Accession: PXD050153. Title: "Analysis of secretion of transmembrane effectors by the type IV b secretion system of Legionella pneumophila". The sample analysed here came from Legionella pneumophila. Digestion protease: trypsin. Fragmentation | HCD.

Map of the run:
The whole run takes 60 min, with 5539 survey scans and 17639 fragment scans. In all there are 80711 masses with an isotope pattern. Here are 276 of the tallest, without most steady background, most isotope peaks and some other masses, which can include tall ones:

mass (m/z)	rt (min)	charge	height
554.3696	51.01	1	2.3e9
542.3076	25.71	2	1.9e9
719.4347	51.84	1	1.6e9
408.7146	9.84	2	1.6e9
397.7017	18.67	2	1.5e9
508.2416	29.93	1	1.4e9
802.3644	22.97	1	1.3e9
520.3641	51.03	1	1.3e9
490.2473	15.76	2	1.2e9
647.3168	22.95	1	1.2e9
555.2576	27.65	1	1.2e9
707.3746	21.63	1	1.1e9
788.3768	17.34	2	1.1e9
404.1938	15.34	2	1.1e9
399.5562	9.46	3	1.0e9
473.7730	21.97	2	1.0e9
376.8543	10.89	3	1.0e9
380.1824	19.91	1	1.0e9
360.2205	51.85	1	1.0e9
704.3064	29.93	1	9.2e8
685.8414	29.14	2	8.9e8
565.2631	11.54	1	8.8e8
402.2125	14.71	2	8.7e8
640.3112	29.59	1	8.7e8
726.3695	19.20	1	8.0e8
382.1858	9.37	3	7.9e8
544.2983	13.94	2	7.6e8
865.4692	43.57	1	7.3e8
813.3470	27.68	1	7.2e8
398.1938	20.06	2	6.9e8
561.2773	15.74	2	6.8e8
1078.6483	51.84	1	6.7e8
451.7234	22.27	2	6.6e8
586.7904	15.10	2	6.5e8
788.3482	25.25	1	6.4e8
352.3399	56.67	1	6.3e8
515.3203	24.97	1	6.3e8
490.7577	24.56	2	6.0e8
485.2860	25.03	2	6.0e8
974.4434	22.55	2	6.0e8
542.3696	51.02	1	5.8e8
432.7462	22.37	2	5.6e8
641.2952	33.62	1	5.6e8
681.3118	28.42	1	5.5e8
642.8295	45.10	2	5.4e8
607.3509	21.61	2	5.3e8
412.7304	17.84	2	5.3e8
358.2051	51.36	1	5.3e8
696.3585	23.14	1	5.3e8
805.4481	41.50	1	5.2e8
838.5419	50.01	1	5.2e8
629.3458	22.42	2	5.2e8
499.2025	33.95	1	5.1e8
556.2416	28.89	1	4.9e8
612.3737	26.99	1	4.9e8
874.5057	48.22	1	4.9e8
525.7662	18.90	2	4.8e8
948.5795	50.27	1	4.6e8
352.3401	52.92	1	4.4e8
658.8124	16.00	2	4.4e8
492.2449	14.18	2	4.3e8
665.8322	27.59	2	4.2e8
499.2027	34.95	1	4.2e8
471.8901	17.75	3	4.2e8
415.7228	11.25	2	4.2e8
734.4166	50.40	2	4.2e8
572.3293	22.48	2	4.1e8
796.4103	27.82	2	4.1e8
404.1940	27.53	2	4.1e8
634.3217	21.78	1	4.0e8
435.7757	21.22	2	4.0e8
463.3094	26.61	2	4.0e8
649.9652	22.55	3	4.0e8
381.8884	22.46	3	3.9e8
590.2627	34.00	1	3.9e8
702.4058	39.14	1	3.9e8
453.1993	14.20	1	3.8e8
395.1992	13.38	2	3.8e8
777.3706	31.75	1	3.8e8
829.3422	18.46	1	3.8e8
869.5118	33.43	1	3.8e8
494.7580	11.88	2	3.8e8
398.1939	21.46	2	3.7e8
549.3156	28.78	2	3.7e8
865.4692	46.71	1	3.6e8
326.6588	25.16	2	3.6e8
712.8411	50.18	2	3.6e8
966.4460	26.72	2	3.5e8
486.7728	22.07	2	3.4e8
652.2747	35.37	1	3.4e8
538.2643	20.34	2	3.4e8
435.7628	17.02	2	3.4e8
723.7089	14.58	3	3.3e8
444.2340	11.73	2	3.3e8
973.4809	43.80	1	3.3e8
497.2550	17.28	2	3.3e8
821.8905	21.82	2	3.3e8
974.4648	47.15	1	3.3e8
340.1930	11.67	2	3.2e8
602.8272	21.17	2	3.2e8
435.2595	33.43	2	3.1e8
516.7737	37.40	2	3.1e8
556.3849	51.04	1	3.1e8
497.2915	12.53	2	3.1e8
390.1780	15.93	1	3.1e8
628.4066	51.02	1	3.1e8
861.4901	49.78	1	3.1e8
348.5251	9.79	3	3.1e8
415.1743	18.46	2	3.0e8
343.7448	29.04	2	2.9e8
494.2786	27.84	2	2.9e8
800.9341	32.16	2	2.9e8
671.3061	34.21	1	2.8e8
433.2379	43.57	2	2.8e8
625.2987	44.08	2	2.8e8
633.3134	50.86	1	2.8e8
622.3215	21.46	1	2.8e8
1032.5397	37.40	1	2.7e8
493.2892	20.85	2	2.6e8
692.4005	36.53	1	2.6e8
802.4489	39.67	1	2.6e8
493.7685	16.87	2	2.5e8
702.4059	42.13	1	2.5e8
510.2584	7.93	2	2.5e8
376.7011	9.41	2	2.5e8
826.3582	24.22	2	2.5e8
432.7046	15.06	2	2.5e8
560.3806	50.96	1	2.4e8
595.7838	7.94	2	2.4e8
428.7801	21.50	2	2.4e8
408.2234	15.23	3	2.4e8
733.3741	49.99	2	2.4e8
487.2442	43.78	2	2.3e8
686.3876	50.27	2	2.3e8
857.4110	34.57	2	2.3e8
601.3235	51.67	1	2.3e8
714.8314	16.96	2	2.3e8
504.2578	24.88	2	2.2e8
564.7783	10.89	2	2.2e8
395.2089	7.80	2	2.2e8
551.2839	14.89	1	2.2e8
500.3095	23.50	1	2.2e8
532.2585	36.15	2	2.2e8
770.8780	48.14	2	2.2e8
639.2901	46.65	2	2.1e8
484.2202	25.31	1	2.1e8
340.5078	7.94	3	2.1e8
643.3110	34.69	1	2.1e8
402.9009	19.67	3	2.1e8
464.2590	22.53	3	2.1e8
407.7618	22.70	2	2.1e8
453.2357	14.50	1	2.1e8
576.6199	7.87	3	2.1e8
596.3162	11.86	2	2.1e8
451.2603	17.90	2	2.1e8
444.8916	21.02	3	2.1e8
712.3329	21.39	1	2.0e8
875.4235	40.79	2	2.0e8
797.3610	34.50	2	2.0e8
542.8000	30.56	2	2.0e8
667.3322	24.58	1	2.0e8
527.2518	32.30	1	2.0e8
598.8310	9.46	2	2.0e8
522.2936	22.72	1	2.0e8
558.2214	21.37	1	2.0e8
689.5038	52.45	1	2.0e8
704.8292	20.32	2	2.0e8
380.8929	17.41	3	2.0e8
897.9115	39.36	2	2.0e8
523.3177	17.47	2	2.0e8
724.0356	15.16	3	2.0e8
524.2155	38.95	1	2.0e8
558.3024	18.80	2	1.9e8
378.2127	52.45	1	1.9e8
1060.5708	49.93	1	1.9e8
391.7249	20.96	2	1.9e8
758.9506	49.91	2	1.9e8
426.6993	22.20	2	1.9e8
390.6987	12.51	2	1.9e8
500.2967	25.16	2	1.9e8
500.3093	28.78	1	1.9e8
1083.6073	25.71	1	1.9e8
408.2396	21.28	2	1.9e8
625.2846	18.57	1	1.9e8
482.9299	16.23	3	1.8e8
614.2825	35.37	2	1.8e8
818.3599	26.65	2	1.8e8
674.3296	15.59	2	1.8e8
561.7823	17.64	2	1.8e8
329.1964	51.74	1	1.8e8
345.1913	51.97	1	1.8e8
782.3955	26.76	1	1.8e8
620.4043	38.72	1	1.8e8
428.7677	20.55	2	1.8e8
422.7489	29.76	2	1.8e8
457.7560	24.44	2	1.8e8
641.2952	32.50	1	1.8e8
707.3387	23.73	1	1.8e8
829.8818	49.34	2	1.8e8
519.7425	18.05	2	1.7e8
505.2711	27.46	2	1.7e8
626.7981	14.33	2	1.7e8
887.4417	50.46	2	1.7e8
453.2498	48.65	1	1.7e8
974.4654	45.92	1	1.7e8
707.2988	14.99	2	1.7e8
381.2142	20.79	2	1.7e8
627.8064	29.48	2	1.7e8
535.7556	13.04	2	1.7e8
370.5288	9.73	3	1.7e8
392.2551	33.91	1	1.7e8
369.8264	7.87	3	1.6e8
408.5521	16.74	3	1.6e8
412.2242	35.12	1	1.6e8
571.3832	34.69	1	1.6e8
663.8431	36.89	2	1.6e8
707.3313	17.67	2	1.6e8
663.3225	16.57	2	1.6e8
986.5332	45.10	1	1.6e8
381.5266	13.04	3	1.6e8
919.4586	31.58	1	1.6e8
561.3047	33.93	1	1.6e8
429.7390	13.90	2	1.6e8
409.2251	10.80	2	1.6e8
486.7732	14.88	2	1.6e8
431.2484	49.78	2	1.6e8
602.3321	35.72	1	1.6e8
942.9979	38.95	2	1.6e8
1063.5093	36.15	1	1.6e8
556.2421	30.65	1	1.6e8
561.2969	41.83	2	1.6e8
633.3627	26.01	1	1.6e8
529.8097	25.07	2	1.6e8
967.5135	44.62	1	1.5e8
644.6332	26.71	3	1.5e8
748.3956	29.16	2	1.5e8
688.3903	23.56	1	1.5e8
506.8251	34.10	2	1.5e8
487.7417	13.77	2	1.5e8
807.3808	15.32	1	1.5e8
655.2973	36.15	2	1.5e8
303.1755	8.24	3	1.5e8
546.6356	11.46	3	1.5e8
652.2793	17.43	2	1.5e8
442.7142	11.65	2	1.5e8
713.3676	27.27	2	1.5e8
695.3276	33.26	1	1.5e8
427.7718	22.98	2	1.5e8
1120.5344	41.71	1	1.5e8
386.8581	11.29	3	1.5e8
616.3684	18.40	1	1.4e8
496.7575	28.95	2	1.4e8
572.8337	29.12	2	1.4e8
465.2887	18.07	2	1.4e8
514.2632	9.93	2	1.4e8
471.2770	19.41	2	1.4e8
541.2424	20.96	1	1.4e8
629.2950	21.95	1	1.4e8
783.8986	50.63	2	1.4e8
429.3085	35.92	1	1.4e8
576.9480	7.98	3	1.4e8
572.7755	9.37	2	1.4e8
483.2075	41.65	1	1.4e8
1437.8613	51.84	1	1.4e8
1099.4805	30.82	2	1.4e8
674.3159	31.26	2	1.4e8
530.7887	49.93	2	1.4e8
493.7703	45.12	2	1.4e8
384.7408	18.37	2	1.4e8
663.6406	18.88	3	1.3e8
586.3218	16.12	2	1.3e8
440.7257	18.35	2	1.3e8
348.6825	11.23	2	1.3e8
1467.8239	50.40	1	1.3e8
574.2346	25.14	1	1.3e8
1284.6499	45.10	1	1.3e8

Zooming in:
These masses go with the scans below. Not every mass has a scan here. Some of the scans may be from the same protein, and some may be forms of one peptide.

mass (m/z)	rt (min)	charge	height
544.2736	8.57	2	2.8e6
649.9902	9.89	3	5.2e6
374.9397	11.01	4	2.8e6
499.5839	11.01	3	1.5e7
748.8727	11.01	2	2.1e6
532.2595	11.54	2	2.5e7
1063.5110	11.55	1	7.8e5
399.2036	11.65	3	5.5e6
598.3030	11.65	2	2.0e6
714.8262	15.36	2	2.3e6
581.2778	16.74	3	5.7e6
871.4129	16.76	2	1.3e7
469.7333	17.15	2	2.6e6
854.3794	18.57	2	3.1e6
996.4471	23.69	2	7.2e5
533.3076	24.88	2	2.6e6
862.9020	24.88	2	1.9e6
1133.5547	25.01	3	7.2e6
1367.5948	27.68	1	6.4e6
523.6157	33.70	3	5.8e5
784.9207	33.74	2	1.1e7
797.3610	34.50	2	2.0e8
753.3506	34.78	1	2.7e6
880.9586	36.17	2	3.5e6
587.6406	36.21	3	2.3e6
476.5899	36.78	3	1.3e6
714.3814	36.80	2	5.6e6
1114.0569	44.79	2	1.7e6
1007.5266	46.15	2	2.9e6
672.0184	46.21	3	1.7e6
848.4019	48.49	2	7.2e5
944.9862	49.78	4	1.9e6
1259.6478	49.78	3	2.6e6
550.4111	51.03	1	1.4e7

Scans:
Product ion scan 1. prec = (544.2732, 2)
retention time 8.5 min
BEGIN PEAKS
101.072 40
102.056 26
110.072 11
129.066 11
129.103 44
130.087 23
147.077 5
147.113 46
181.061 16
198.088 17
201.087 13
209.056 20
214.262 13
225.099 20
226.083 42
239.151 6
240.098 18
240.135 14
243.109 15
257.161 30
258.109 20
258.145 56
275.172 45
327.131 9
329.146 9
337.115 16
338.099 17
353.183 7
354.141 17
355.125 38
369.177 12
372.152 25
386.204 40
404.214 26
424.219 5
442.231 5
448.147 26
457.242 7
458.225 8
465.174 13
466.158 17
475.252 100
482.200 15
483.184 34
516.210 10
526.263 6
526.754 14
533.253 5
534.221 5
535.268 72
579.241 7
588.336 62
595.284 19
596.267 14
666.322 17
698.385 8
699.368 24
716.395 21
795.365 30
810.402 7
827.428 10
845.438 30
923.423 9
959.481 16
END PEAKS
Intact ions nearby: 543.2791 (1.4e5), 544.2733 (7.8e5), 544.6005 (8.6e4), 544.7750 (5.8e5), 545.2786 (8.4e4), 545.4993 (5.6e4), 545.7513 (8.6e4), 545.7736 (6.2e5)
Proposed peptide: QNEQLAEQK, 99%
From: IcmE protein (icmE, O53087)
Fragment ions: y1 = 147.113; y2 = 275.172; y3 = 404.214; y4 = 475.252; y5 = 588.336; y6 = 716.395; y7 = 845.438; y8 = 959.481; b2 = 243.109; b3 = 372.152; y1-H2O = 129.103; y1-NH3 = 130.087; y2-H2O = 257.161; y2-NH3 = 258.145; y3-H2O = 386.204; y4-H2O = 457.242; y4-NH3 = 458.225; y6-H2O = 698.385; y6-NH3 = 699.368; y7-H2O = 827.428; b2-H2O = 225.099; b2-NH3 = 226.083; b3-H2O = 354.141; b3-NH3 = 355.125; b4-H2O = 482.200; b4-NH3 = 483.184; b5-H2O = 595.284; b5-NH3 = 596.267; b6-H2O = 666.322; b7-H2O = 795.365; b8-H2O = 923.423; a1 = 101.072; precursor-H2O++ = 535.268; internal AE = 201.087; internal EQ-H2O = 240.098; internal EQ = 258.109; internal AEQ = 329.146; internal EQLA = 442.231; imm. E = 102.056

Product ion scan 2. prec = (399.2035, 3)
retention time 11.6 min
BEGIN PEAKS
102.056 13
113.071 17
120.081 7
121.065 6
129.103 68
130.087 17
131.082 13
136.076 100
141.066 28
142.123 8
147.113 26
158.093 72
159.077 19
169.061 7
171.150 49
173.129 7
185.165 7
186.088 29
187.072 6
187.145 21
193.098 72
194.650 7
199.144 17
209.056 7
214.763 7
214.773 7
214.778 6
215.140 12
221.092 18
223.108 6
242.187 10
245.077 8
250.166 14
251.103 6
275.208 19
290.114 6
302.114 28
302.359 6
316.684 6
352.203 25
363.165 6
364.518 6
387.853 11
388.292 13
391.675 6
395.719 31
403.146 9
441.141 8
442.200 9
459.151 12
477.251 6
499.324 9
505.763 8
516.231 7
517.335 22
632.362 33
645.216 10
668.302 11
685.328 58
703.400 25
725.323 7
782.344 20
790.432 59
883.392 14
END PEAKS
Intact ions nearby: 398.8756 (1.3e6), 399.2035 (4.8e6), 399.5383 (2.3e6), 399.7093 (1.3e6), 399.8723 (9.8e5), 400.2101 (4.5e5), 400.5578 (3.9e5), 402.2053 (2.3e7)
Proposed peptide: NAGYSADELKK, 99%
From: IcmE protein (icmE, O53087)
Fragment ions: y1 = 147.113; y2 = 275.208; y3 = 388.292; y3++ = 194.650; y4 = 517.335; y5 = 632.362; y5++ = 316.684; y6 = 703.400; y6++ = 352.203; y7 = 790.432; y7++ = 395.719; y8++ = 477.251; y9++ = 505.763; b2 = 186.088; y1-H2O = 129.103; y1-NH3 = 130.087; y4-H2O = 499.324; y4-H2O++ = 250.166; b2-NH3 = 169.061; a2 = 158.093; internal SA-CO = 131.082; internal SA-H2O = 141.066; internal SA = 159.077; internal AD = 187.072; internal GY-CO = 193.098; internal GY = 221.092; internal YS-CO = 223.108; internal LK = 242.187; internal DE = 245.077; internal YS = 251.103; internal SADE = 403.146; imm. E = 102.056; imm. Y = 136.076

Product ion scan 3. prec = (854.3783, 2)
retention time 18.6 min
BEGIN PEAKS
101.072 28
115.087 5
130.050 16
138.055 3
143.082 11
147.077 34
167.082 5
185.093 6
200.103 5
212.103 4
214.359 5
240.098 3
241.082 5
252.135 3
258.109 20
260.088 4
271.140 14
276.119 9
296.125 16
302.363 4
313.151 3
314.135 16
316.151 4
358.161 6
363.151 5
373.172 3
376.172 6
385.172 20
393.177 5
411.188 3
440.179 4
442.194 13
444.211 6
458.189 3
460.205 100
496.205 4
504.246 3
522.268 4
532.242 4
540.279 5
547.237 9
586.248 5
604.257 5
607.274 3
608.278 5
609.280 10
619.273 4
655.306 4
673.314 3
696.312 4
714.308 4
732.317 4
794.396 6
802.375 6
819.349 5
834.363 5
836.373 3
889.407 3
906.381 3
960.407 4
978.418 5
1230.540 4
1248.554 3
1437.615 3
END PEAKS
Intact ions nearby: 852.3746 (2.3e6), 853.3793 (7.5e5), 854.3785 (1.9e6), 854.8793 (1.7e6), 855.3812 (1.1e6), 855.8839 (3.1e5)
Proposed peptide: AAQPTADFSSQGSPSEQ, 99%
From: IcmX (IcmY) (icmX, Q5ZS30)
Fragment ions: y1 = 147.077; y2 = 276.119; y3 = 363.151; y4 = 460.205; y5 = 547.237; y6 = 604.257; y7 = 732.317; y8 = 819.349; y9 = 906.381; y14 = 1437.615; b2 = 143.082; b3 = 271.140; b6 = 540.279; b7 = 655.306; b8 = 802.375; b9 = 889.407; b13 = 1248.554; y1-NH3 = 130.050; y2-H2O = 258.109; y4-H2O = 442.194; y6-H2O = 586.248; y7-H2O = 714.308; b6-H2O = 522.268; b13-H2O = 1230.540; a2 = 115.087; internal SP-H2O = 167.082; internal SP = 185.093; internal AQ = 200.103; internal PSE-H2O = 296.125; internal PSE = 314.135; internal PTAD = 385.172; internal PTADF = 532.242; internal PTADFS = 619.273; imm. Q = 101.072

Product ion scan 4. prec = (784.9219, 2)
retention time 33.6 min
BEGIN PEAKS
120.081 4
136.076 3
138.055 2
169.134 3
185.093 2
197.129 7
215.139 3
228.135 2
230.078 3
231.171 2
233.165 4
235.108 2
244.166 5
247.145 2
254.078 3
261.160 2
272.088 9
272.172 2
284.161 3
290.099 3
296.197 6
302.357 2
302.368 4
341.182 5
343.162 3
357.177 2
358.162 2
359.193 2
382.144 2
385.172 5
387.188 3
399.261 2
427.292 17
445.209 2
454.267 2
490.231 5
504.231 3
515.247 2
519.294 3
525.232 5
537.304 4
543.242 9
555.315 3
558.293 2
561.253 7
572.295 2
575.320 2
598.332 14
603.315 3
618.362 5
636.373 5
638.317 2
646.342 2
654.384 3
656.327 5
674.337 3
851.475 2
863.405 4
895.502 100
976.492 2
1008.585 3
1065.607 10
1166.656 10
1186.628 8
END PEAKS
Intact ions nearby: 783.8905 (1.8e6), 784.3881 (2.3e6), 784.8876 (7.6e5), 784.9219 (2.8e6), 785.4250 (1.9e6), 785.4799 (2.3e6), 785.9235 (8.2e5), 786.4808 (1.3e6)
Proposed peptide: DSSITGIPSIPGATPR, 90%
From: IcmE protein (icmE, O53087)
Fragment ions: y2 = 272.172; y6 = 598.332; y9 = 895.502; y10 = 1008.585; y11 = 1065.607; y12 = 1166.656; b3 = 290.099; b5 = 504.231; b6 = 561.253; b7 = 674.337; y12-NH3++ = 575.320; b3-H2O = 272.088; b4-H2O = 385.172; b6-H2O = 543.242; b7-H2O = 656.327; a7 = 646.342; internal PS = 185.093; internal IT-H2O = 197.129; internal IT = 215.139; internal SITG = 359.193

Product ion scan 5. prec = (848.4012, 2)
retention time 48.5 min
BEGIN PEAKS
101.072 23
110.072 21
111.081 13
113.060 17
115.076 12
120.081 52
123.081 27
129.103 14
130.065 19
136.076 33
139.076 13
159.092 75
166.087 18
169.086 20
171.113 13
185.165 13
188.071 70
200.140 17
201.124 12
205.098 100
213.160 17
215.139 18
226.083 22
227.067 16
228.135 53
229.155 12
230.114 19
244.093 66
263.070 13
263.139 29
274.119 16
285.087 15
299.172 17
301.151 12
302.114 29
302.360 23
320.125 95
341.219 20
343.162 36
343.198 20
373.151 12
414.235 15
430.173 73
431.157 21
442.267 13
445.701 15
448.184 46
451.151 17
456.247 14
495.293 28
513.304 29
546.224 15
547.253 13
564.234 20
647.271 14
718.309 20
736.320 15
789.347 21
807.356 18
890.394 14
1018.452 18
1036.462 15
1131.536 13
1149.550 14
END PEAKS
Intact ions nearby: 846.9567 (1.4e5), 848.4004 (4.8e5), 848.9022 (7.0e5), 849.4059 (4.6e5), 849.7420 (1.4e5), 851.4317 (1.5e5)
Proposed peptide: TSDM[Oxidation]LTAATQLVQDW, 99%
From: IcmE protein (icmE, O53087)
Fragment ions: y1 = 205.098; y2 = 320.125; y3 = 448.184; y4 = 547.253; b4 = 451.151; b5 = 564.234; b7 = 736.320; b8 = 807.356; b10 = 1036.462; b11 = 1149.550; y2-H2O = 302.114; y3-H2O = 430.173; y3-NH3 = 431.157; b5-H2O = 546.224; b6-H2O = 647.271; b7-H2O = 718.309; b8-H2O = 789.347; b9-H2O = 890.394; b10-H2O = 1018.452; b11-H2O = 1131.536; internal LV-CO = 185.165; internal VQ-CO = 200.140; internal LV = 213.160; internal LT = 215.139; internal VQ = 228.135; internal TQ = 230.114; internal QD = 244.093; internal DM[Oxidation] = 263.070; internal ATQ = 301.151; internal QLV = 341.219; internal VQD = 343.162; internal TQL = 343.198; internal ATQL = 414.235; internal TQLV = 442.267; internal LVQD = 456.247; imm. Q = 101.072; imm. W = 159.092

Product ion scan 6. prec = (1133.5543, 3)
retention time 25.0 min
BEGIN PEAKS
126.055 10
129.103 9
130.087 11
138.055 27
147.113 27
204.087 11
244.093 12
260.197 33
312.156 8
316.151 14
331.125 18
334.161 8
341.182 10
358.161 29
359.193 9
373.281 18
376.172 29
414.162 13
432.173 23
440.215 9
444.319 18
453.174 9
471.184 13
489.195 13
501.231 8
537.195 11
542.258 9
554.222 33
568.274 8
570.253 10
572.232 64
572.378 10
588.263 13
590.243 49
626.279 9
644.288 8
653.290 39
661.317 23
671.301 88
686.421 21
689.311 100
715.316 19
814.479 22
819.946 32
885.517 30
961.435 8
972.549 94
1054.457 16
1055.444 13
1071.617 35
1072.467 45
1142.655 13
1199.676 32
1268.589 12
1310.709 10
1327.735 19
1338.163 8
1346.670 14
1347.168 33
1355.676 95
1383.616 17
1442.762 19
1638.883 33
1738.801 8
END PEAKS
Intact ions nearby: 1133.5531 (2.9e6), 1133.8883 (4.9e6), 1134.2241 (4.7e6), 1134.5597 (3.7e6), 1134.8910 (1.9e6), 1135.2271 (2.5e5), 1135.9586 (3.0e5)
Proposed peptide: TSGGESAVPGTGTGTGSNNQPVDQGAVSAQNQAIIK, 99%
From: IcmE protein (icmE, O53087)
Fragment ions: y1 = 147.113; y2 = 260.197; y3 = 373.281; y4 = 444.319; y5 = 572.378; y6 = 686.421; y7 = 814.479; y8 = 885.517; y9 = 972.549; y10 = 1071.617; y11 = 1142.655; y12 = 1199.676; y13 = 1327.735; y14 = 1442.762; y16 = 1638.883; y16++ = 819.946; y28++ = 1355.676; b5 = 432.173; b7 = 590.243; b8 = 689.311; y1-H2O = 129.103; y1-NH3 = 130.087; y13-NH3 = 1310.709; y28-H2O++ = 1346.670; y28-NH3++ = 1347.168; b5-H2O = 414.162; b7-H2O = 572.232; b8-H2O = 671.301; a8 = 661.317; internal DQ = 244.093; internal PVD = 312.156; internal SGGE = 331.125; internal QPVD = 440.215; internal PVDQGA = 568.274

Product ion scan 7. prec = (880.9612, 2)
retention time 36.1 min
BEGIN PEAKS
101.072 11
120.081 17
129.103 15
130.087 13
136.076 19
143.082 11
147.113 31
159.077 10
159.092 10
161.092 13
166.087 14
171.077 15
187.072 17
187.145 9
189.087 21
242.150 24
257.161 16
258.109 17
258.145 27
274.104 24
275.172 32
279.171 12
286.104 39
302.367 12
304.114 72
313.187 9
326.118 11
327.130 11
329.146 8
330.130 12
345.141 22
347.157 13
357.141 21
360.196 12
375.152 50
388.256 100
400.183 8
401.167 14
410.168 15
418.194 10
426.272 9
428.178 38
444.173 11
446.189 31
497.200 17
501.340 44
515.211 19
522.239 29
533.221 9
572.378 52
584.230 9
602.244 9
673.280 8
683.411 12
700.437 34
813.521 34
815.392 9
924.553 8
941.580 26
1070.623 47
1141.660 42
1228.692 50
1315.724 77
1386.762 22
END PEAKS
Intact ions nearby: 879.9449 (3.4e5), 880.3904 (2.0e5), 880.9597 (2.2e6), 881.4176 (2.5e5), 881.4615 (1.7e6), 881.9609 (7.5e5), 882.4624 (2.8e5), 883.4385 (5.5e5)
Proposed peptide: TSDAASSAEQLQAILQK, 99%
From: IcmE protein (icmE, O53087)
Fragment ions: y1 = 147.113; y2 = 275.172; y3 = 388.256; y4 = 501.340; y5 = 572.378; y6 = 700.437; y7 = 813.521; y8 = 941.580; y9 = 1070.623; y10 = 1141.660; y11 = 1228.692; y12 = 1315.724; y13 = 1386.762; b2 = 189.087; b3 = 304.114; b4 = 375.152; b5 = 446.189; b6 = 533.221; y1-H2O = 129.103; y1-NH3 = 130.087; y2-H2O = 257.161; y2-NH3 = 258.145; y6-NH3 = 683.411; y8-NH3 = 924.553; b2-H2O = 171.077; b3-H2O = 286.104; b4-H2O = 357.141; b5-H2O = 428.178; b6-H2O = 515.211; b7-H2O = 602.244; b8-H2O = 673.280; a2 = 161.092; a4 = 347.157; a5 = 418.194; internal AA = 143.082; internal AS = 159.077; internal DA = 187.072; internal QL = 242.150; internal EQ = 258.109; internal SDA = 274.104; internal LQA = 313.187; internal AEQ = 329.146; internal SDAA = 345.141; internal LQAI = 426.272; imm. Q = 101.072

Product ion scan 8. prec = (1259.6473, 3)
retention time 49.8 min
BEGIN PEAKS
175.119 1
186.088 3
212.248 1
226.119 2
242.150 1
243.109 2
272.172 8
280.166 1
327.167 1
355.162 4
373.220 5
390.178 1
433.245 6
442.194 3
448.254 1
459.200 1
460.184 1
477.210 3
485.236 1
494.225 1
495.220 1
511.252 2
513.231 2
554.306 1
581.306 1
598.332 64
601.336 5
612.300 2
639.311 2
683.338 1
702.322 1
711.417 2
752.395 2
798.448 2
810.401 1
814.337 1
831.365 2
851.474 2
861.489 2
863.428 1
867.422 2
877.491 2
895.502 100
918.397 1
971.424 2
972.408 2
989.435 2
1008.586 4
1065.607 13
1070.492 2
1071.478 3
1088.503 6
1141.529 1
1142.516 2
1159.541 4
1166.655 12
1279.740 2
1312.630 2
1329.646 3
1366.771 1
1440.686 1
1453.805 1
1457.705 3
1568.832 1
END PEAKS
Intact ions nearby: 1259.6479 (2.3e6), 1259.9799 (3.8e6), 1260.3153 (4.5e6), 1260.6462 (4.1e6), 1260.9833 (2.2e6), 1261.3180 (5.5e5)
Compared with scan 4, this peptide measures about 2208.09 Da heavier. Shared peaks include scan 4's y2, y6, y9, y10, y11 and y12.
Proposed peptide: NAGFSPQESAVAGLQGPDLQQLDSSITGIPSIPGATPR, 99%
From: IcmE protein (icmE, O53087)
Fragment ions: y1 = 175.119; y2 = 272.172; y3 = 373.220; y6 = 598.332; y7 = 711.417; y8 = 798.448; y9 = 895.502; y9++ = 448.254; y10 = 1008.586; y11 = 1065.607; y12 = 1166.655; y13 = 1279.740; y14 = 1366.771; y15 = 1453.805; y16 = 1568.832; b2 = 186.088; b3 = 243.109; b4 = 390.178; b5 = 477.210; b7 = 702.322; b8 = 831.365; b9 = 918.397; b10 = 989.435; b11 = 1088.503; b12 = 1159.541; b14 = 1329.646; b15 = 1457.705; y6-NH3 = 581.306; y9-H2O = 877.491; b5-H2O = 459.200; b5-NH3 = 460.184; b8-NH3 = 814.337; b10-H2O = 971.424; b10-NH3 = 972.408; b11-H2O = 1070.492; b11-NH3 = 1071.478; b12-H2O = 1141.529; b12-NH3 = 1142.516; b14-NH3 = 1312.630; b15-NH3 = 1440.686; internal PQ = 226.119; internal LQ = 242.150; internal PGAT = 327.167; internal PQE = 355.162; internal SPQE = 442.194; internal DLQQ = 485.236; internal PQESA = 513.231; internal PQESAV = 612.300

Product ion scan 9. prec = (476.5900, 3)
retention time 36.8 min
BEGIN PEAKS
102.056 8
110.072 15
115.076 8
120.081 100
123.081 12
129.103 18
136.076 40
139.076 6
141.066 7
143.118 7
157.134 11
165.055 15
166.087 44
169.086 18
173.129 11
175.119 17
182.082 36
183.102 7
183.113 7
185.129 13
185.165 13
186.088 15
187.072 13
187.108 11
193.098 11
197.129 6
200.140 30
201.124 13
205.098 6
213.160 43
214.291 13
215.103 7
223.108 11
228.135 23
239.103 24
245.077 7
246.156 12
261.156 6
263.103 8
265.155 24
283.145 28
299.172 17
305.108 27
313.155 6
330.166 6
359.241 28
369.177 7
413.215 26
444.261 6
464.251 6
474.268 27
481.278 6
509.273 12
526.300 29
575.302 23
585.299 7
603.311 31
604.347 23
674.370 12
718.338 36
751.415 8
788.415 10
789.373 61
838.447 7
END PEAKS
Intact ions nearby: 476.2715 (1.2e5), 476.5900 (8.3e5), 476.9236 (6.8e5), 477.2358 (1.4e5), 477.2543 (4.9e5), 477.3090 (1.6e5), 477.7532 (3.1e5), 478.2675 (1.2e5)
Proposed peptide: NLGQLIADEDLAR, 99%
From: ATP-dependent protease ATPase subunit HslU (hslU, Q5ZXU0)
Fragment ions: y1 = 175.119; y2 = 246.156; y3 = 359.241; y4 = 474.268; y5 = 603.311; y6 = 718.338; y7 = 789.373; b2 = 228.135; b4 = 413.215; b5 = 526.300; y5-H2O = 585.299; b5-NH3 = 509.273; a2 = 200.140; internal LGQ = 299.172; imm. E = 102.056

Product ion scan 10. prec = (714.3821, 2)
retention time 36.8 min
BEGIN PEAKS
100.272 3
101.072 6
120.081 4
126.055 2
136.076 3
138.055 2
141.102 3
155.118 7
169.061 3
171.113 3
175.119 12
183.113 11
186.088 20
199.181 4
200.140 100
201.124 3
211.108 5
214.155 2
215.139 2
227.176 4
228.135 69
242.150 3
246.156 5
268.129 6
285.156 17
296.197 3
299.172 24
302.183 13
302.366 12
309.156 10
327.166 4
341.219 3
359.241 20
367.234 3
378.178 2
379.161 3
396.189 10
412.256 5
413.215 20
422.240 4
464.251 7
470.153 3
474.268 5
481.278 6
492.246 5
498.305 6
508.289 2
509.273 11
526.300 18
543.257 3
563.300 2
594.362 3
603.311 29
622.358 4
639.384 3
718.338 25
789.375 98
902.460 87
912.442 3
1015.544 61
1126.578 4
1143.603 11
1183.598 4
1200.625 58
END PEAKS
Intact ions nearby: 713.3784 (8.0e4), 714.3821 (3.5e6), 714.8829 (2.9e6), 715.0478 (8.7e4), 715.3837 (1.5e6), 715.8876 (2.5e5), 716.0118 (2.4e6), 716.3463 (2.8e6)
Same neutral mass as scan 9, in a different charge state and at about the same time. Recurring here: scan 9's b5, y1, y2, y3, y4, y5, y6 and y7.
Proposed peptide: NLGQLIADEDLAR, 99%
From: ATP-dependent protease ATPase subunit HslU (hslU, Q5ZXU0)
Fragment ions: y1 = 175.119; y2 = 246.156; y3 = 359.241; y4 = 474.268; y5 = 603.311; y6 = 718.338; y7 = 789.375; y8 = 902.460; y9 = 1015.544; y10 = 1143.603; y11 = 1200.625; b2 = 228.135; b3 = 285.156; b4 = 413.215; b5 = 526.300; b6 = 639.384; y10-NH3 = 1126.578; y10-H2O++ = 563.300; y11-NH3 = 1183.598; b2-NH3 = 211.108; b3-NH3 = 268.129; b4-NH3 = 396.189; b5-H2O = 508.289; b5-NH3 = 509.273; b6-NH3 = 622.358; a2 = 200.140; a5 = 498.305; internal LG = 171.113; internal GQ = 186.088; internal LI-CO = 199.181; internal QL-CO = 214.155; internal LI = 227.176; internal QL = 242.150; internal LGQ = 299.172; internal LGQL = 412.256; imm. Q = 101.072

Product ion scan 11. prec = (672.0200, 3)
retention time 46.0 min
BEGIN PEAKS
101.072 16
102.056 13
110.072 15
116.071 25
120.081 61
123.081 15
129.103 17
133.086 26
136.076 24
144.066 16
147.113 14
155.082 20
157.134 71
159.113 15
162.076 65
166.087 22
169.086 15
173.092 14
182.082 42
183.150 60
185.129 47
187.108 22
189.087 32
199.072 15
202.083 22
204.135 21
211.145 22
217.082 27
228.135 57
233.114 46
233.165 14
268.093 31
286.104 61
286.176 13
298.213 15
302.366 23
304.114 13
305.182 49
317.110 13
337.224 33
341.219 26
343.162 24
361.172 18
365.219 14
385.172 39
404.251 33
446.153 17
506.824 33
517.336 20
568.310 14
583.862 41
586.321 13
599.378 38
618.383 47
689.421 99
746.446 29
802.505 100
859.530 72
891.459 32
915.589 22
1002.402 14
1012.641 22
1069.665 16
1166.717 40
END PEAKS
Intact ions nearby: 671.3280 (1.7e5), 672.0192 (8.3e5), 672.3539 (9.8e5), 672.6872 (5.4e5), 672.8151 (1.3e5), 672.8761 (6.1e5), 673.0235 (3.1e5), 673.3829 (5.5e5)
Proposed peptide: DTSVNSDEPGPILATIVTGK, 99%
From: IcmE protein (icmE, O53087)
Fragment ions: y1 = 147.113; y2 = 204.135; y3 = 305.182; y4 = 404.251; y5 = 517.336; y6 = 618.383; y7 = 689.421; y8 = 802.505; y9 = 915.589; y10 = 1012.641; y10++ = 506.824; y11 = 1069.665; y12 = 1166.717; y12++ = 583.862; b2 = 217.082; b3 = 304.114; b10 = 1002.402; y1-H2O = 129.103; y2-NH3 = 187.108; b2-H2O = 199.072; b3-H2O = 286.104; b4-H2O = 385.172; a2 = 189.087; internal LAT = 286.176; internal ILA = 298.213; internal NSD = 317.110; internal PGPI = 365.219; internal NSDE = 446.153; imm. E = 102.056

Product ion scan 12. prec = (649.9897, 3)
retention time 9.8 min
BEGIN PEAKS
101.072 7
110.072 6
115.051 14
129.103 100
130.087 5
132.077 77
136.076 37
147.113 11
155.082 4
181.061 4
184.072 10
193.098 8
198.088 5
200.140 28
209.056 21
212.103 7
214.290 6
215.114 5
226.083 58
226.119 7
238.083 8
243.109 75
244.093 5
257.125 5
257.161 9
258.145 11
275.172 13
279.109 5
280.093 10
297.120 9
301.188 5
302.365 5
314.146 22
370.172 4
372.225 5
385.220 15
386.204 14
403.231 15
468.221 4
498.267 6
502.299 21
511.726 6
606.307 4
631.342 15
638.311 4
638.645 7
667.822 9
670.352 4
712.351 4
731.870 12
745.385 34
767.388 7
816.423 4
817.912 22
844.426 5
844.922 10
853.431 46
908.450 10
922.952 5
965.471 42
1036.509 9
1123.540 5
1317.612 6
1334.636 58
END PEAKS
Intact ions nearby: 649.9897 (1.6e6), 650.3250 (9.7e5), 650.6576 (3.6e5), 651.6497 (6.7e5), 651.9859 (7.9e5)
Proposed peptide: NQATAKPNSAGYNEVQQK, 99%
From: IcmX (IcmY) (icmX, Q5ZS30)
Fragment ions: y1 = 147.113; y2 = 275.172; y3 = 403.231; y4 = 502.299; y5 = 631.342; y6 = 745.385; y7 = 908.450; y8 = 965.471; y9 = 1036.509; y10 = 1123.540; y12 = 1334.636; y12++ = 667.822; y13++ = 731.870; y14++ = 767.388; y15++ = 817.912; y16++ = 853.431; b2 = 243.109; b3 = 314.146; b13 = 1317.612; y1-H2O = 129.103; y1-NH3 = 130.087; y2-H2O = 257.161; y2-NH3 = 258.145; y3-H2O = 385.220; y3-NH3 = 386.204; y16-H2O++ = 844.426; y16-NH3++ = 844.922; b2-NH3 = 226.083; b3-NH3 = 297.120; b5-H2O = 468.221; a2 = 215.114; internal AK = 200.140; internal PN = 212.103; internal NE = 244.093; internal QQ = 257.125; internal TAK = 301.188; internal PNSA = 370.172; internal ATAK = 372.225; imm. Q = 101.072; imm. Y = 136.076

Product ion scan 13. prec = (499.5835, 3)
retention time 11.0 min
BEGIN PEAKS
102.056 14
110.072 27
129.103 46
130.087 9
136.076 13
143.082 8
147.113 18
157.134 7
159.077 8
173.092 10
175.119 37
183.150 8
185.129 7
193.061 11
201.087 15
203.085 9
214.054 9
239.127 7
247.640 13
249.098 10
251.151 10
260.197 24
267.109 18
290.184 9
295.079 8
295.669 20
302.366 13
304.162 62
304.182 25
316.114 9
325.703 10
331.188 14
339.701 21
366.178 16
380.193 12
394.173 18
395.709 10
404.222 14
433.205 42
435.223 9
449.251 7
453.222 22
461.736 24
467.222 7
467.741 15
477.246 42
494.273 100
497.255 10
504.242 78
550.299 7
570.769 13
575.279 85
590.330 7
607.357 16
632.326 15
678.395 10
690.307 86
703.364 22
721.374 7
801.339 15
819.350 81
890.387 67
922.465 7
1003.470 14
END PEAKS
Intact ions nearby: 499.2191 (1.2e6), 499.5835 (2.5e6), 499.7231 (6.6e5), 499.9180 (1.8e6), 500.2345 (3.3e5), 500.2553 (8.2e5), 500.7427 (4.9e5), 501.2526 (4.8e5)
Proposed peptide: KVEHLAEDAAEER, 99%
From: ATP-dependent protease ATPase subunit HslU (hslU, Q5ZXU0)
Fragment ions: y1 = 175.119; y2 = 304.162; y3 = 433.205; y4 = 504.242; y5 = 575.279; y6 = 690.307; y7 = 819.350; y8 = 890.387; y9 = 1003.470; y10++ = 570.769; b4 = 494.273; b4++ = 247.640; b5 = 607.357; b5++ = 304.182; b6 = 678.395; b6++ = 339.701; b7++ = 404.222; b8 = 922.465; b8++ = 461.736; b9++ = 497.255; y7-H2O = 801.339; b4-NH3 = 477.246; b4-NH3++ = 239.127; b5-NH3 = 590.330; b5-NH3++ = 295.669; b6-NH3++ = 331.188; b7-NH3++ = 395.709; b8-NH3++ = 453.222; internal AA = 143.082; internal LA-CO = 157.134; internal AE-CO = 173.092; internal LA = 185.129; internal AE = 201.087; internal EH-H2O = 249.098; internal HL = 251.151; internal EH = 267.109; internal AED = 316.114; internal VEH = 366.178; internal EHL = 380.193; imm. E = 102.056; imm. H = 110.072

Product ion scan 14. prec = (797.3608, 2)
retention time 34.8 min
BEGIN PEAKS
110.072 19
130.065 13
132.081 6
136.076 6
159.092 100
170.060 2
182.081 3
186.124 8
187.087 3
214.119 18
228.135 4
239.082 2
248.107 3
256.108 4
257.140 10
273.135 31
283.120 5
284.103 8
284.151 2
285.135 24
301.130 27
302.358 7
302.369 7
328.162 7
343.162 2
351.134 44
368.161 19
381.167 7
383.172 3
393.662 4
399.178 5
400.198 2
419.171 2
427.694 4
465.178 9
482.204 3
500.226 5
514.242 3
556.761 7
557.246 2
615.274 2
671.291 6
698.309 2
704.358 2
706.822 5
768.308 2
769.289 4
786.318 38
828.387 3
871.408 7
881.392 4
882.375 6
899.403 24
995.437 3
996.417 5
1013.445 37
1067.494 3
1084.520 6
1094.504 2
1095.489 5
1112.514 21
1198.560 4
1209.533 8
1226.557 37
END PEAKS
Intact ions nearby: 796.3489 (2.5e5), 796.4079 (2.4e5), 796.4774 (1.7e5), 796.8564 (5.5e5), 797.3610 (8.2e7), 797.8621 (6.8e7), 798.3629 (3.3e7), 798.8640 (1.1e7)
Proposed peptide: unassigned

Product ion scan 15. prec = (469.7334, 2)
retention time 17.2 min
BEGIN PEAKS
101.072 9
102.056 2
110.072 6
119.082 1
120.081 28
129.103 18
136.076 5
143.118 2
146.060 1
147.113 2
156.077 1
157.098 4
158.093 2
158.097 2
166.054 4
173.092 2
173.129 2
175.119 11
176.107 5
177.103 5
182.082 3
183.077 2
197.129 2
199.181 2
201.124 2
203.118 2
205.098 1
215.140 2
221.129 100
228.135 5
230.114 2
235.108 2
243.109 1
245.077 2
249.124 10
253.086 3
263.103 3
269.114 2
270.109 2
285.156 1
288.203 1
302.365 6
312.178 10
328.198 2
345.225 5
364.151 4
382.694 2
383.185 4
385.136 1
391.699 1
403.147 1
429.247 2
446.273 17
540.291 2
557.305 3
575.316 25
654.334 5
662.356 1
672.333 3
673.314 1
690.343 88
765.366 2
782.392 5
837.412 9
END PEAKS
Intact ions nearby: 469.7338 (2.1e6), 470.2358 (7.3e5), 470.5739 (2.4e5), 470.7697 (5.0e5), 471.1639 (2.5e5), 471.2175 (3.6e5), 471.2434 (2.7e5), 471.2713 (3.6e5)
Proposed peptide: TFDETGIR, 99%
From: ATP-dependent protease ATPase subunit HslU (hslU, Q5ZXU0)
Fragment ions: y1 = 175.119; y2 = 288.203; y3 = 345.225; y4 = 446.273; y5 = 575.316; y6 = 690.343; y7 = 837.412; b2 = 249.124; b3 = 364.151; y1-NH3 = 158.093; y3-NH3 = 328.198; y4-NH3 = 429.247; y5-H2O = 557.305; y6-H2O = 672.333; y6-NH3 = 673.314; a2 = 221.129; internal FD-CO = 235.108; internal DE = 245.077; internal FD = 263.103; internal DETG = 403.147; imm. E = 102.056; imm. F = 120.081

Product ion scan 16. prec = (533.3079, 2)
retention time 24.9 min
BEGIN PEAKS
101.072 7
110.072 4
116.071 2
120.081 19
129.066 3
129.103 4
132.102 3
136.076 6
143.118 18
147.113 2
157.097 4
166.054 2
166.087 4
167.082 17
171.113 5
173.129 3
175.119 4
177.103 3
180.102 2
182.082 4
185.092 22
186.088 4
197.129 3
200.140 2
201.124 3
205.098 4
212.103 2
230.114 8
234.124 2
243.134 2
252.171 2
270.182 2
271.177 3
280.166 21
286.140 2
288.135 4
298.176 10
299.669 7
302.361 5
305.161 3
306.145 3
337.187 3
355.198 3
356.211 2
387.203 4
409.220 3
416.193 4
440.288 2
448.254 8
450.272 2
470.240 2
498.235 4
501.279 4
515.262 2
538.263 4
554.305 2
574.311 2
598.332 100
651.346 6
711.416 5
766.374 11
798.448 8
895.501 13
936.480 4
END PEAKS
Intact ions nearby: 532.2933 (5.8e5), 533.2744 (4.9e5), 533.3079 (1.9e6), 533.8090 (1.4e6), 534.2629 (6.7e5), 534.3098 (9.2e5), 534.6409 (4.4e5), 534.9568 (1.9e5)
Against scan 4, the neutral mass is about 503.23 Da lighter. The peaks in common include that scan's y6 and y9. Shifted by that mass: that scan's b7 to 171.113 (b2 here).
Proposed peptide: GIPSIPGATPR, 99%
From: IcmE protein (icmE, O53087)
Fragment ions: y1 = 175.119; y5 = 501.279; y6 = 598.332; y6++ = 299.669; y7 = 711.416; y7++ = 356.211; y8 = 798.448; y9 = 895.501; y9++ = 448.254; b2 = 171.113; b4 = 355.198; b4-H2O = 337.187; b5-H2O = 450.272; a2 = 143.118; internal GA-CO = 101.072; internal GA = 129.066; internal PS-CO = 157.097; internal PS-H2O = 167.082; internal SI-CO = 173.129; internal PS = 185.092; internal SI = 201.124; internal GAT-H2O = 212.103; internal GAT = 230.114; internal IPS-H2O = 280.166; internal IPS = 298.176

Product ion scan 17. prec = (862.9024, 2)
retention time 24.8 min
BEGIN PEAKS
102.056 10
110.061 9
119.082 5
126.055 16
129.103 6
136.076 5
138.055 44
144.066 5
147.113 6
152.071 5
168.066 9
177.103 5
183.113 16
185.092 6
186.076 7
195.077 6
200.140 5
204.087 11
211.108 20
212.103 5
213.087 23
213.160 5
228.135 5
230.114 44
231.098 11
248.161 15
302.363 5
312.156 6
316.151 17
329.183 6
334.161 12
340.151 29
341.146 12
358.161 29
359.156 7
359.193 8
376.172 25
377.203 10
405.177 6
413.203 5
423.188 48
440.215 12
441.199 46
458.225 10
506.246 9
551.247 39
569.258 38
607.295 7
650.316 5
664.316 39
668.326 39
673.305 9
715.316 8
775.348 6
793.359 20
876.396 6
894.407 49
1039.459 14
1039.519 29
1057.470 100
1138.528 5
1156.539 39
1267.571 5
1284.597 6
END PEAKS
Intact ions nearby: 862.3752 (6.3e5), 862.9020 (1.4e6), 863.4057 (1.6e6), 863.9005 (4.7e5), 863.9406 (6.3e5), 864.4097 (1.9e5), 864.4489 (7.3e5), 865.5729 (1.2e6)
Proposed peptide: [Gln->pyro-Glu]-QVETQVYTEGTEETK, 99%
From: IcmE protein (icmE, O53087)
Fragment ions: y1 = 147.113; y2 = 248.161; y3 = 377.203; y4 = 506.246; y5 = 607.295; y6 = 664.316; y7 = 793.359; y8 = 894.407; y9 = 1057.470; y10 = 1156.539; y11 = 1284.597; b2 = 211.108; b3 = 340.151; b4 = 441.199; b5 = 569.258; b6 = 668.326; y1-H2O = 129.103; y3-H2O = 359.193; y7-H2O = 775.348; y8-H2O = 876.396; y9-H2O = 1039.459; y10-H2O = 1138.528; y11-NH3 = 1267.571; b4-H2O = 423.188; b5-H2O = 551.247; b6-H2O = 650.316; a2 = 183.113; a3 = 312.156; a4 = 413.203; internal QV-CO = 200.140; internal TQ-H2O = 212.103; internal ET-H2O = 213.087; internal QV = 228.135; internal TQ = 230.114; internal ET = 231.098; internal TQV = 329.183; internal ETQ-H2O = 341.146; internal ETQ = 359.156; internal VETQ = 458.225; imm. E = 102.056; imm. Y = 136.076

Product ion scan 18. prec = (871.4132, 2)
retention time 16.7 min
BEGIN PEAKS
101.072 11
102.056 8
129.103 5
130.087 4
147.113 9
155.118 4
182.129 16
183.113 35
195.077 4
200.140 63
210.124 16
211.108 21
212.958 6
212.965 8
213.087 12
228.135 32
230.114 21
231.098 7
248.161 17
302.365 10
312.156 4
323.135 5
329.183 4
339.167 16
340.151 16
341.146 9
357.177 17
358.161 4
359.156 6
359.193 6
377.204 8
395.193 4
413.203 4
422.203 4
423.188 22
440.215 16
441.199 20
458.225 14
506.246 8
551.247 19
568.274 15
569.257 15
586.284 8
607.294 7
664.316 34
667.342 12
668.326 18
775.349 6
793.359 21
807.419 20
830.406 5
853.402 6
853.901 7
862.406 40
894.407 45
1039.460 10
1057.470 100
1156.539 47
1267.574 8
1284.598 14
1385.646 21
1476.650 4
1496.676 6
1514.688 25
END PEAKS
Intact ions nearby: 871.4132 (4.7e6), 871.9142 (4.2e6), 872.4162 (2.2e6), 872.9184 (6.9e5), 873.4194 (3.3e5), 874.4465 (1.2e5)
Against scan 17, the neutral mass is about 17.02 Da heavier. Shared peaks include scan 17's y4, y5, y6, y7, y8, y9, y10 and y11. Moved by the same mass: that scan's b2 to 228.135, b3 to 357.177, b4 to 458.225, b5 to 586.284.
Proposed peptide: QVETQVYTEGTEETK, 99%
From: IcmE protein (icmE, O53087)
Fragment ions: y1 = 147.113; y2 = 248.161; y3 = 377.204; y4 = 506.246; y5 = 607.294; y6 = 664.316; y7 = 793.359; y8 = 894.407; y9 = 1057.470; y10 = 1156.539; y11 = 1284.598; y12 = 1385.646; y13 = 1514.688; b2 = 228.135; b3 = 357.177; b4 = 458.225; b5 = 586.284; y1-H2O = 129.103; y1-NH3 = 130.087; y3-H2O = 359.193; y7-H2O = 775.349; y9-H2O = 1039.460; y11-NH3 = 1267.574; y13-H2O = 1496.676; b2-H2O = 210.124; b2-NH3 = 211.108; b3-H2O = 339.167; b3-NH3 = 340.151; b4-H2O = 440.215; b4-NH3 = 441.199; b5-H2O = 568.274; b5-NH3 = 569.257; b6-H2O = 667.342; b6-NH3 = 668.326; b7-H2O = 830.406; b13-H2O = 1476.650; a1 = 101.072; a2 = 200.140; a3 = 329.183; precursor-H2O++ = 862.406; internal ET-H2O = 213.087; internal TQ = 230.114; internal ET = 231.098; internal ETQ-H2O = 341.146; internal ETQ = 359.156; imm. E = 102.056

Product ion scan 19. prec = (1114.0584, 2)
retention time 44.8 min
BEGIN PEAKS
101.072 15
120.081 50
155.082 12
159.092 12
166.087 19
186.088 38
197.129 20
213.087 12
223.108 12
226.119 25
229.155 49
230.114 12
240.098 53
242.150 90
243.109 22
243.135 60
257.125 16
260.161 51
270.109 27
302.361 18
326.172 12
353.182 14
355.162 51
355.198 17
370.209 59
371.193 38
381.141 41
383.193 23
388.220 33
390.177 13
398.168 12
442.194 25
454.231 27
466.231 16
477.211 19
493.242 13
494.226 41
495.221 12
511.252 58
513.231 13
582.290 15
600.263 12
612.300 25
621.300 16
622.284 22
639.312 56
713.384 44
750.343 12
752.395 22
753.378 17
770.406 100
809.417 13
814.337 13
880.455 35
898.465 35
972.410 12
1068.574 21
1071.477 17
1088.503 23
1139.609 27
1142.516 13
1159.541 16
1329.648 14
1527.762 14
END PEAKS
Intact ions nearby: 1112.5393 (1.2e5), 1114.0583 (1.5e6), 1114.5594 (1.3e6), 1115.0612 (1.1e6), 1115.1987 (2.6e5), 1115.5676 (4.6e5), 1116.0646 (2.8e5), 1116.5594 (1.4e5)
Against scan 8, the neutral mass is about 1549.82 Da lighter. Shared peaks include that scan's b2, b3, b4, b5, b11, b12 and b14.
Proposed peptide: NAGFSPQESAVAGLQGPDLQQL, 99%
From: IcmE protein (icmE, O53087)
Fragment ions: y2 = 260.161; y3 = 388.220; y6 = 713.384; y7 = 770.406; y8 = 898.465; y10 = 1068.574; y11 = 1139.609; b2 = 186.088; b3 = 243.109; b4 = 390.177; b5 = 477.211; b11 = 1088.503; b12 = 1159.541; b14 = 1329.648; y2-H2O = 242.150; y2-NH3 = 243.135; y3-H2O = 370.209; y3-NH3 = 371.193; y7-H2O = 752.395; y7-NH3 = 753.378; y8-H2O = 880.455; b8-NH3 = 814.337; b10-NH3 = 972.410; b11-NH3 = 1071.477; b12-NH3 = 1142.516; internal GP = 155.082; internal PD = 213.087; internal PQ = 226.119; internal QQ = 257.125; internal GPD = 270.109; internal PDL = 326.172; internal PQE = 355.162; internal GPDL = 383.193; internal QGPD = 398.168; internal SPQE = 442.194; internal PDLQ = 454.231; internal PQESA = 513.231; internal PDLQQ = 582.290; internal PQESAV = 612.300; imm. Q = 101.072; imm. F = 120.081

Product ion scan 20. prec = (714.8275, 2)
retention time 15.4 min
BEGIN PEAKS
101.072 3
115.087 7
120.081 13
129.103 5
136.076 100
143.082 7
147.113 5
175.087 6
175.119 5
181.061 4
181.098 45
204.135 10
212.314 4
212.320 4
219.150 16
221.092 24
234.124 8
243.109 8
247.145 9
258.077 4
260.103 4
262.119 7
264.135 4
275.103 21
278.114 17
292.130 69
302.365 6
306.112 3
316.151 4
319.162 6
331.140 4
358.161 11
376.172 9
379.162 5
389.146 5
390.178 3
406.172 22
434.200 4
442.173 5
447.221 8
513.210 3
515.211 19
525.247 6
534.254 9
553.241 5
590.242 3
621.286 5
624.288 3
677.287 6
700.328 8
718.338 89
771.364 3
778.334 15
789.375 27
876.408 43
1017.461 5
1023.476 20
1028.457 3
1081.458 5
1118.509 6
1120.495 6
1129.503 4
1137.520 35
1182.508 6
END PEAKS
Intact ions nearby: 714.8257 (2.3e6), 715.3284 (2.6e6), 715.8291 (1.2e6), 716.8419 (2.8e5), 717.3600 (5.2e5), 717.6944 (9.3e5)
Proposed peptide: YQNFSAPSSGADGK, 99%
From: IcmX (IcmY) (icmX, Q5ZS30)
Fragment ions: y1 = 147.113; y2 = 204.135; y3 = 319.162; y5 = 447.221; y6 = 534.254; y7 = 621.286; y8 = 718.338; y9 = 789.375; y10 = 876.408; y11 = 1023.476; y12 = 1137.520; b2 = 292.130; b3 = 406.172; b4 = 553.241; y1-H2O = 129.103; y8-H2O = 700.328; y9-H2O = 771.364; y12-NH3 = 1120.495; y13-H2O++ = 624.288; b2-NH3 = 275.103; b3-NH3 = 389.146; a2 = 264.135; a4 = 525.247; internal NF-CO = 234.124; internal QN = 243.109; internal NF = 262.119; internal QNF = 390.178; internal PSSGAD = 515.211; imm. Q = 101.072; imm. F = 120.081; imm. Y = 136.076

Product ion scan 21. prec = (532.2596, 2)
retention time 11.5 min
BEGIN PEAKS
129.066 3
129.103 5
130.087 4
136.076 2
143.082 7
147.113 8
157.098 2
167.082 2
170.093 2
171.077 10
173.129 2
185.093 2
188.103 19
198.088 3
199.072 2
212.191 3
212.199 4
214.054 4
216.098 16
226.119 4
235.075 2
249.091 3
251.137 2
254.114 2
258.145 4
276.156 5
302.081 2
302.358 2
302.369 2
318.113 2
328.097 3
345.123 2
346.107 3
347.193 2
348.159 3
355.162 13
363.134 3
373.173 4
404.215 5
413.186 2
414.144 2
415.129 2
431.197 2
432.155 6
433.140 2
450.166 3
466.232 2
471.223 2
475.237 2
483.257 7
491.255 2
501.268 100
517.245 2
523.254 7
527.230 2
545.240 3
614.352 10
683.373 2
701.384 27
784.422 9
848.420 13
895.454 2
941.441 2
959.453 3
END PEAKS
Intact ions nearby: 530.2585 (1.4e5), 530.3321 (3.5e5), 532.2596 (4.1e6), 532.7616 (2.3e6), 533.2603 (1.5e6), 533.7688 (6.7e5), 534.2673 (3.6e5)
Proposed peptide: NTM[Oxidation]SIPGAEK, 99%
From: IcmE protein (icmE, O53087)
Fragment ions: y1 = 147.113; y2 = 276.156; y3 = 347.193; y4 = 404.215; y5 = 501.268; y5++ = 251.137; y6 = 614.352; y7 = 701.384; y8 = 848.420; y9++ = 475.237; b2 = 216.098; b3 = 363.134; b4 = 450.166; y1-H2O = 129.103; y1-NH3 = 130.087; y2-H2O = 258.145; y5-H2O = 483.257; y7-H2O = 683.373; y8-CH4SO = 784.422; y9-H2O++ = 466.232; b2-H2O = 198.088; b2-NH3 = 199.072; b3-H2O = 345.123; b3-NH3 = 346.107; b4-H2O = 432.155; b4-NH3 = 433.140; b5-H2O = 545.240; a2 = 188.103; precursor-H2O++ = 523.254; internal GA = 129.066; internal PGA = 226.119; internal M[Oxidation]S = 235.075; internal TM[Oxidation] = 249.091; internal M[Oxidation]SI = 348.159; internal PGAE = 355.162

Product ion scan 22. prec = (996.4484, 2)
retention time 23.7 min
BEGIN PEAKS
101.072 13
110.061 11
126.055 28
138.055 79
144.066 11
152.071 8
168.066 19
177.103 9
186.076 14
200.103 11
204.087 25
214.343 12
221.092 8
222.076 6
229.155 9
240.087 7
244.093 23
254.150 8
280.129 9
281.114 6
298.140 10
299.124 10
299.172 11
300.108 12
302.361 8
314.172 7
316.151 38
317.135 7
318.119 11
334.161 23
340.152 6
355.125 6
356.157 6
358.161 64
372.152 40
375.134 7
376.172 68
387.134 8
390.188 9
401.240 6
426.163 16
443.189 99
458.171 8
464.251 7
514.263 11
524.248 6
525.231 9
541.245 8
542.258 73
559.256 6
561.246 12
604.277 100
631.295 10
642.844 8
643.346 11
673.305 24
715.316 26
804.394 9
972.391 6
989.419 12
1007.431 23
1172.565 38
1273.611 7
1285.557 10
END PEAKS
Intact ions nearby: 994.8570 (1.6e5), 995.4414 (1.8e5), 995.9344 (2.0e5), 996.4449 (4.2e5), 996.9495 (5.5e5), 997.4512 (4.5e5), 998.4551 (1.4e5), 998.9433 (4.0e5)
Proposed peptide: no confident match

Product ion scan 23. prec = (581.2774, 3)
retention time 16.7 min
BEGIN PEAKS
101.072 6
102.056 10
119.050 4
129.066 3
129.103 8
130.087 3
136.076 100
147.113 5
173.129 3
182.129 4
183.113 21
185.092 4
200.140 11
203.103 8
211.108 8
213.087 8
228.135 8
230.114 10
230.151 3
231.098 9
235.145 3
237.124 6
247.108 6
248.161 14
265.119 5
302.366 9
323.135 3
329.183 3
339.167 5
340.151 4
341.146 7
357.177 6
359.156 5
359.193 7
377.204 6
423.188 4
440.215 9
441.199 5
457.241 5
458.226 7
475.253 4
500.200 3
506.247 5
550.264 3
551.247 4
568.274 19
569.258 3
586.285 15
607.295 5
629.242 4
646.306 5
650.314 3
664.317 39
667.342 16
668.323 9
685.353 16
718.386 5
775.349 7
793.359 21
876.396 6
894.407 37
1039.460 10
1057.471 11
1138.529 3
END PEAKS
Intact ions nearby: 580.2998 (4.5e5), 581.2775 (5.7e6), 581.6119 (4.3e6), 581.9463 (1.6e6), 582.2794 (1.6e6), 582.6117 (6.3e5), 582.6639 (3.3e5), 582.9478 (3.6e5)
The same neutral mass as scan 18, at another charge and at about the same time. Shared peaks include that scan's y2, y3, y4, y5, y6, y7, y8 and y9.
Proposed peptide: QVETQVYTEGTEETK, 99%
From: IcmE protein (icmE, O53087)
Fragment ions: y1 = 147.113; y2 = 248.161; y3 = 377.204; y4 = 506.247; y5 = 607.295; y6 = 664.317; y7 = 793.359; y8 = 894.407; y9 = 1057.471; b2 = 228.135; b3 = 357.177; b4 = 458.226; b5 = 586.285; b6 = 685.353; y1-H2O = 129.103; y1-NH3 = 130.087; y2-H2O = 230.151; y3-H2O = 359.193; y6-H2O = 646.306; y7-H2O = 775.349; y8-H2O = 876.396; y9-H2O = 1039.460; y10-H2O = 1138.529; b2-NH3 = 211.108; b3-H2O = 339.167; b3-NH3 = 340.151; b4-H2O = 440.215; b4-NH3 = 441.199; b5-H2O = 568.274; b5-NH3 = 569.258; b6-H2O = 667.342; b6-NH3 = 668.323; a1 = 101.072; a2 = 200.140; a3 = 329.183; internal ET-CO = 203.103; internal ET-H2O = 213.087; internal TQ = 230.114; internal ET = 231.098; internal YT-CO = 237.124; internal YT-H2O = 247.108; internal YT = 265.119; internal ETQ-H2O = 341.146; internal ETQ = 359.156; imm. E = 102.056; imm. Y = 136.076

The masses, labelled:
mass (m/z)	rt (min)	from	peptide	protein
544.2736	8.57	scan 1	QNEQLAEQK	icmE
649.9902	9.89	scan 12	NQATAKPNSAGYNEVQQK	icmX
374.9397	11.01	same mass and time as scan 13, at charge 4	KVEHLAEDAAEER	hslU
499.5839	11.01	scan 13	KVEHLAEDAAEER	hslU
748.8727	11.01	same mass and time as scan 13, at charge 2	KVEHLAEDAAEER	hslU
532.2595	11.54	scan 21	NTM[Oxidation]SIPGAEK	icmE
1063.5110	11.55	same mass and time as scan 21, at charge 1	NTM[Oxidation]SIPGAEK	icmE
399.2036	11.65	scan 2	NAGYSADELKK	icmE
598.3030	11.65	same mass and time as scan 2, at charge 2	NAGYSADELKK	icmE
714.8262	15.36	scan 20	YQNFSAPSSGADGK	icmX
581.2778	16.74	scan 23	QVETQVYTEGTEETK	icmE
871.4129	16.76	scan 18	QVETQVYTEGTEETK	icmE
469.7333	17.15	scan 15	TFDETGIR	hslU
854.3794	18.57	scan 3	AAQPTADFSSQGSPSEQ	icmX
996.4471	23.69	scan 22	unknown	-
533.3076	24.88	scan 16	GIPSIPGATPR	icmE
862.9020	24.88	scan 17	[Gln->pyro-Glu]-QVETQVYTEGTEETK	icmE
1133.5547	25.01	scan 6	TSGGESAVPGTGTGTGSNNQPVDQGAVSAQNQAIIK	icmE
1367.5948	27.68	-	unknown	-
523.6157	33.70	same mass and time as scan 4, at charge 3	DSSITGIPSIPGATPR	icmE
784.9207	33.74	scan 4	DSSITGIPSIPGATPR	icmE
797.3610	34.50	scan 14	unknown	-
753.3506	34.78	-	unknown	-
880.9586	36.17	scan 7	TSDAASSAEQLQAILQK	icmE
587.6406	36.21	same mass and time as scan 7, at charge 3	TSDAASSAEQLQAILQK	icmE
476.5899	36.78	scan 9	NLGQLIADEDLAR	hslU
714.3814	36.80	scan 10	NLGQLIADEDLAR	hslU
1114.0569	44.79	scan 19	NAGFSPQESAVAGLQGPDLQQL	icmE
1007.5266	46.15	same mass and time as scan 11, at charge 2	DTSVNSDEPGPILATIVTGK	icmE
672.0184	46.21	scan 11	DTSVNSDEPGPILATIVTGK	icmE
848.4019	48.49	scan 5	TSDM[Oxidation]LTAATQLVQDW	icmE
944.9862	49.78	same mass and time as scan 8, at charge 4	NAGFSPQESAVAGLQGPDLQQLDSSITGIPSIPGATPR	icmE
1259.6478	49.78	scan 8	NAGFSPQESAVAGLQGPDLQQLDSSITGIPSIPGATPR	icmE
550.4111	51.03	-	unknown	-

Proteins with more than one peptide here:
- Scans 1, 2, 4, 5, 6, 7, 8, 11, 16, 17, 18, 19, 21 and 23: 12 peptides of IcmE protein (icmE, O53087). These scans cover residues 704-714, 724-761, 764-789, 798-812, 814-864, 874-893 and 917-926 of its 1048 residues.
- Scans 3, 12 and 20: 3 peptides of IcmX (IcmY) (icmX, Q5ZS30). These scans cover residues 122-135, 303-320 and 450-466 of its 466 residues.
- Scans 9, 10, 13 and 15: 3 peptides of ATP-dependent protease ATPase subunit HslU (hslU, Q5ZXU0). These scans cover residues 118-130, 365-372 and 426-438 of its 441 residues.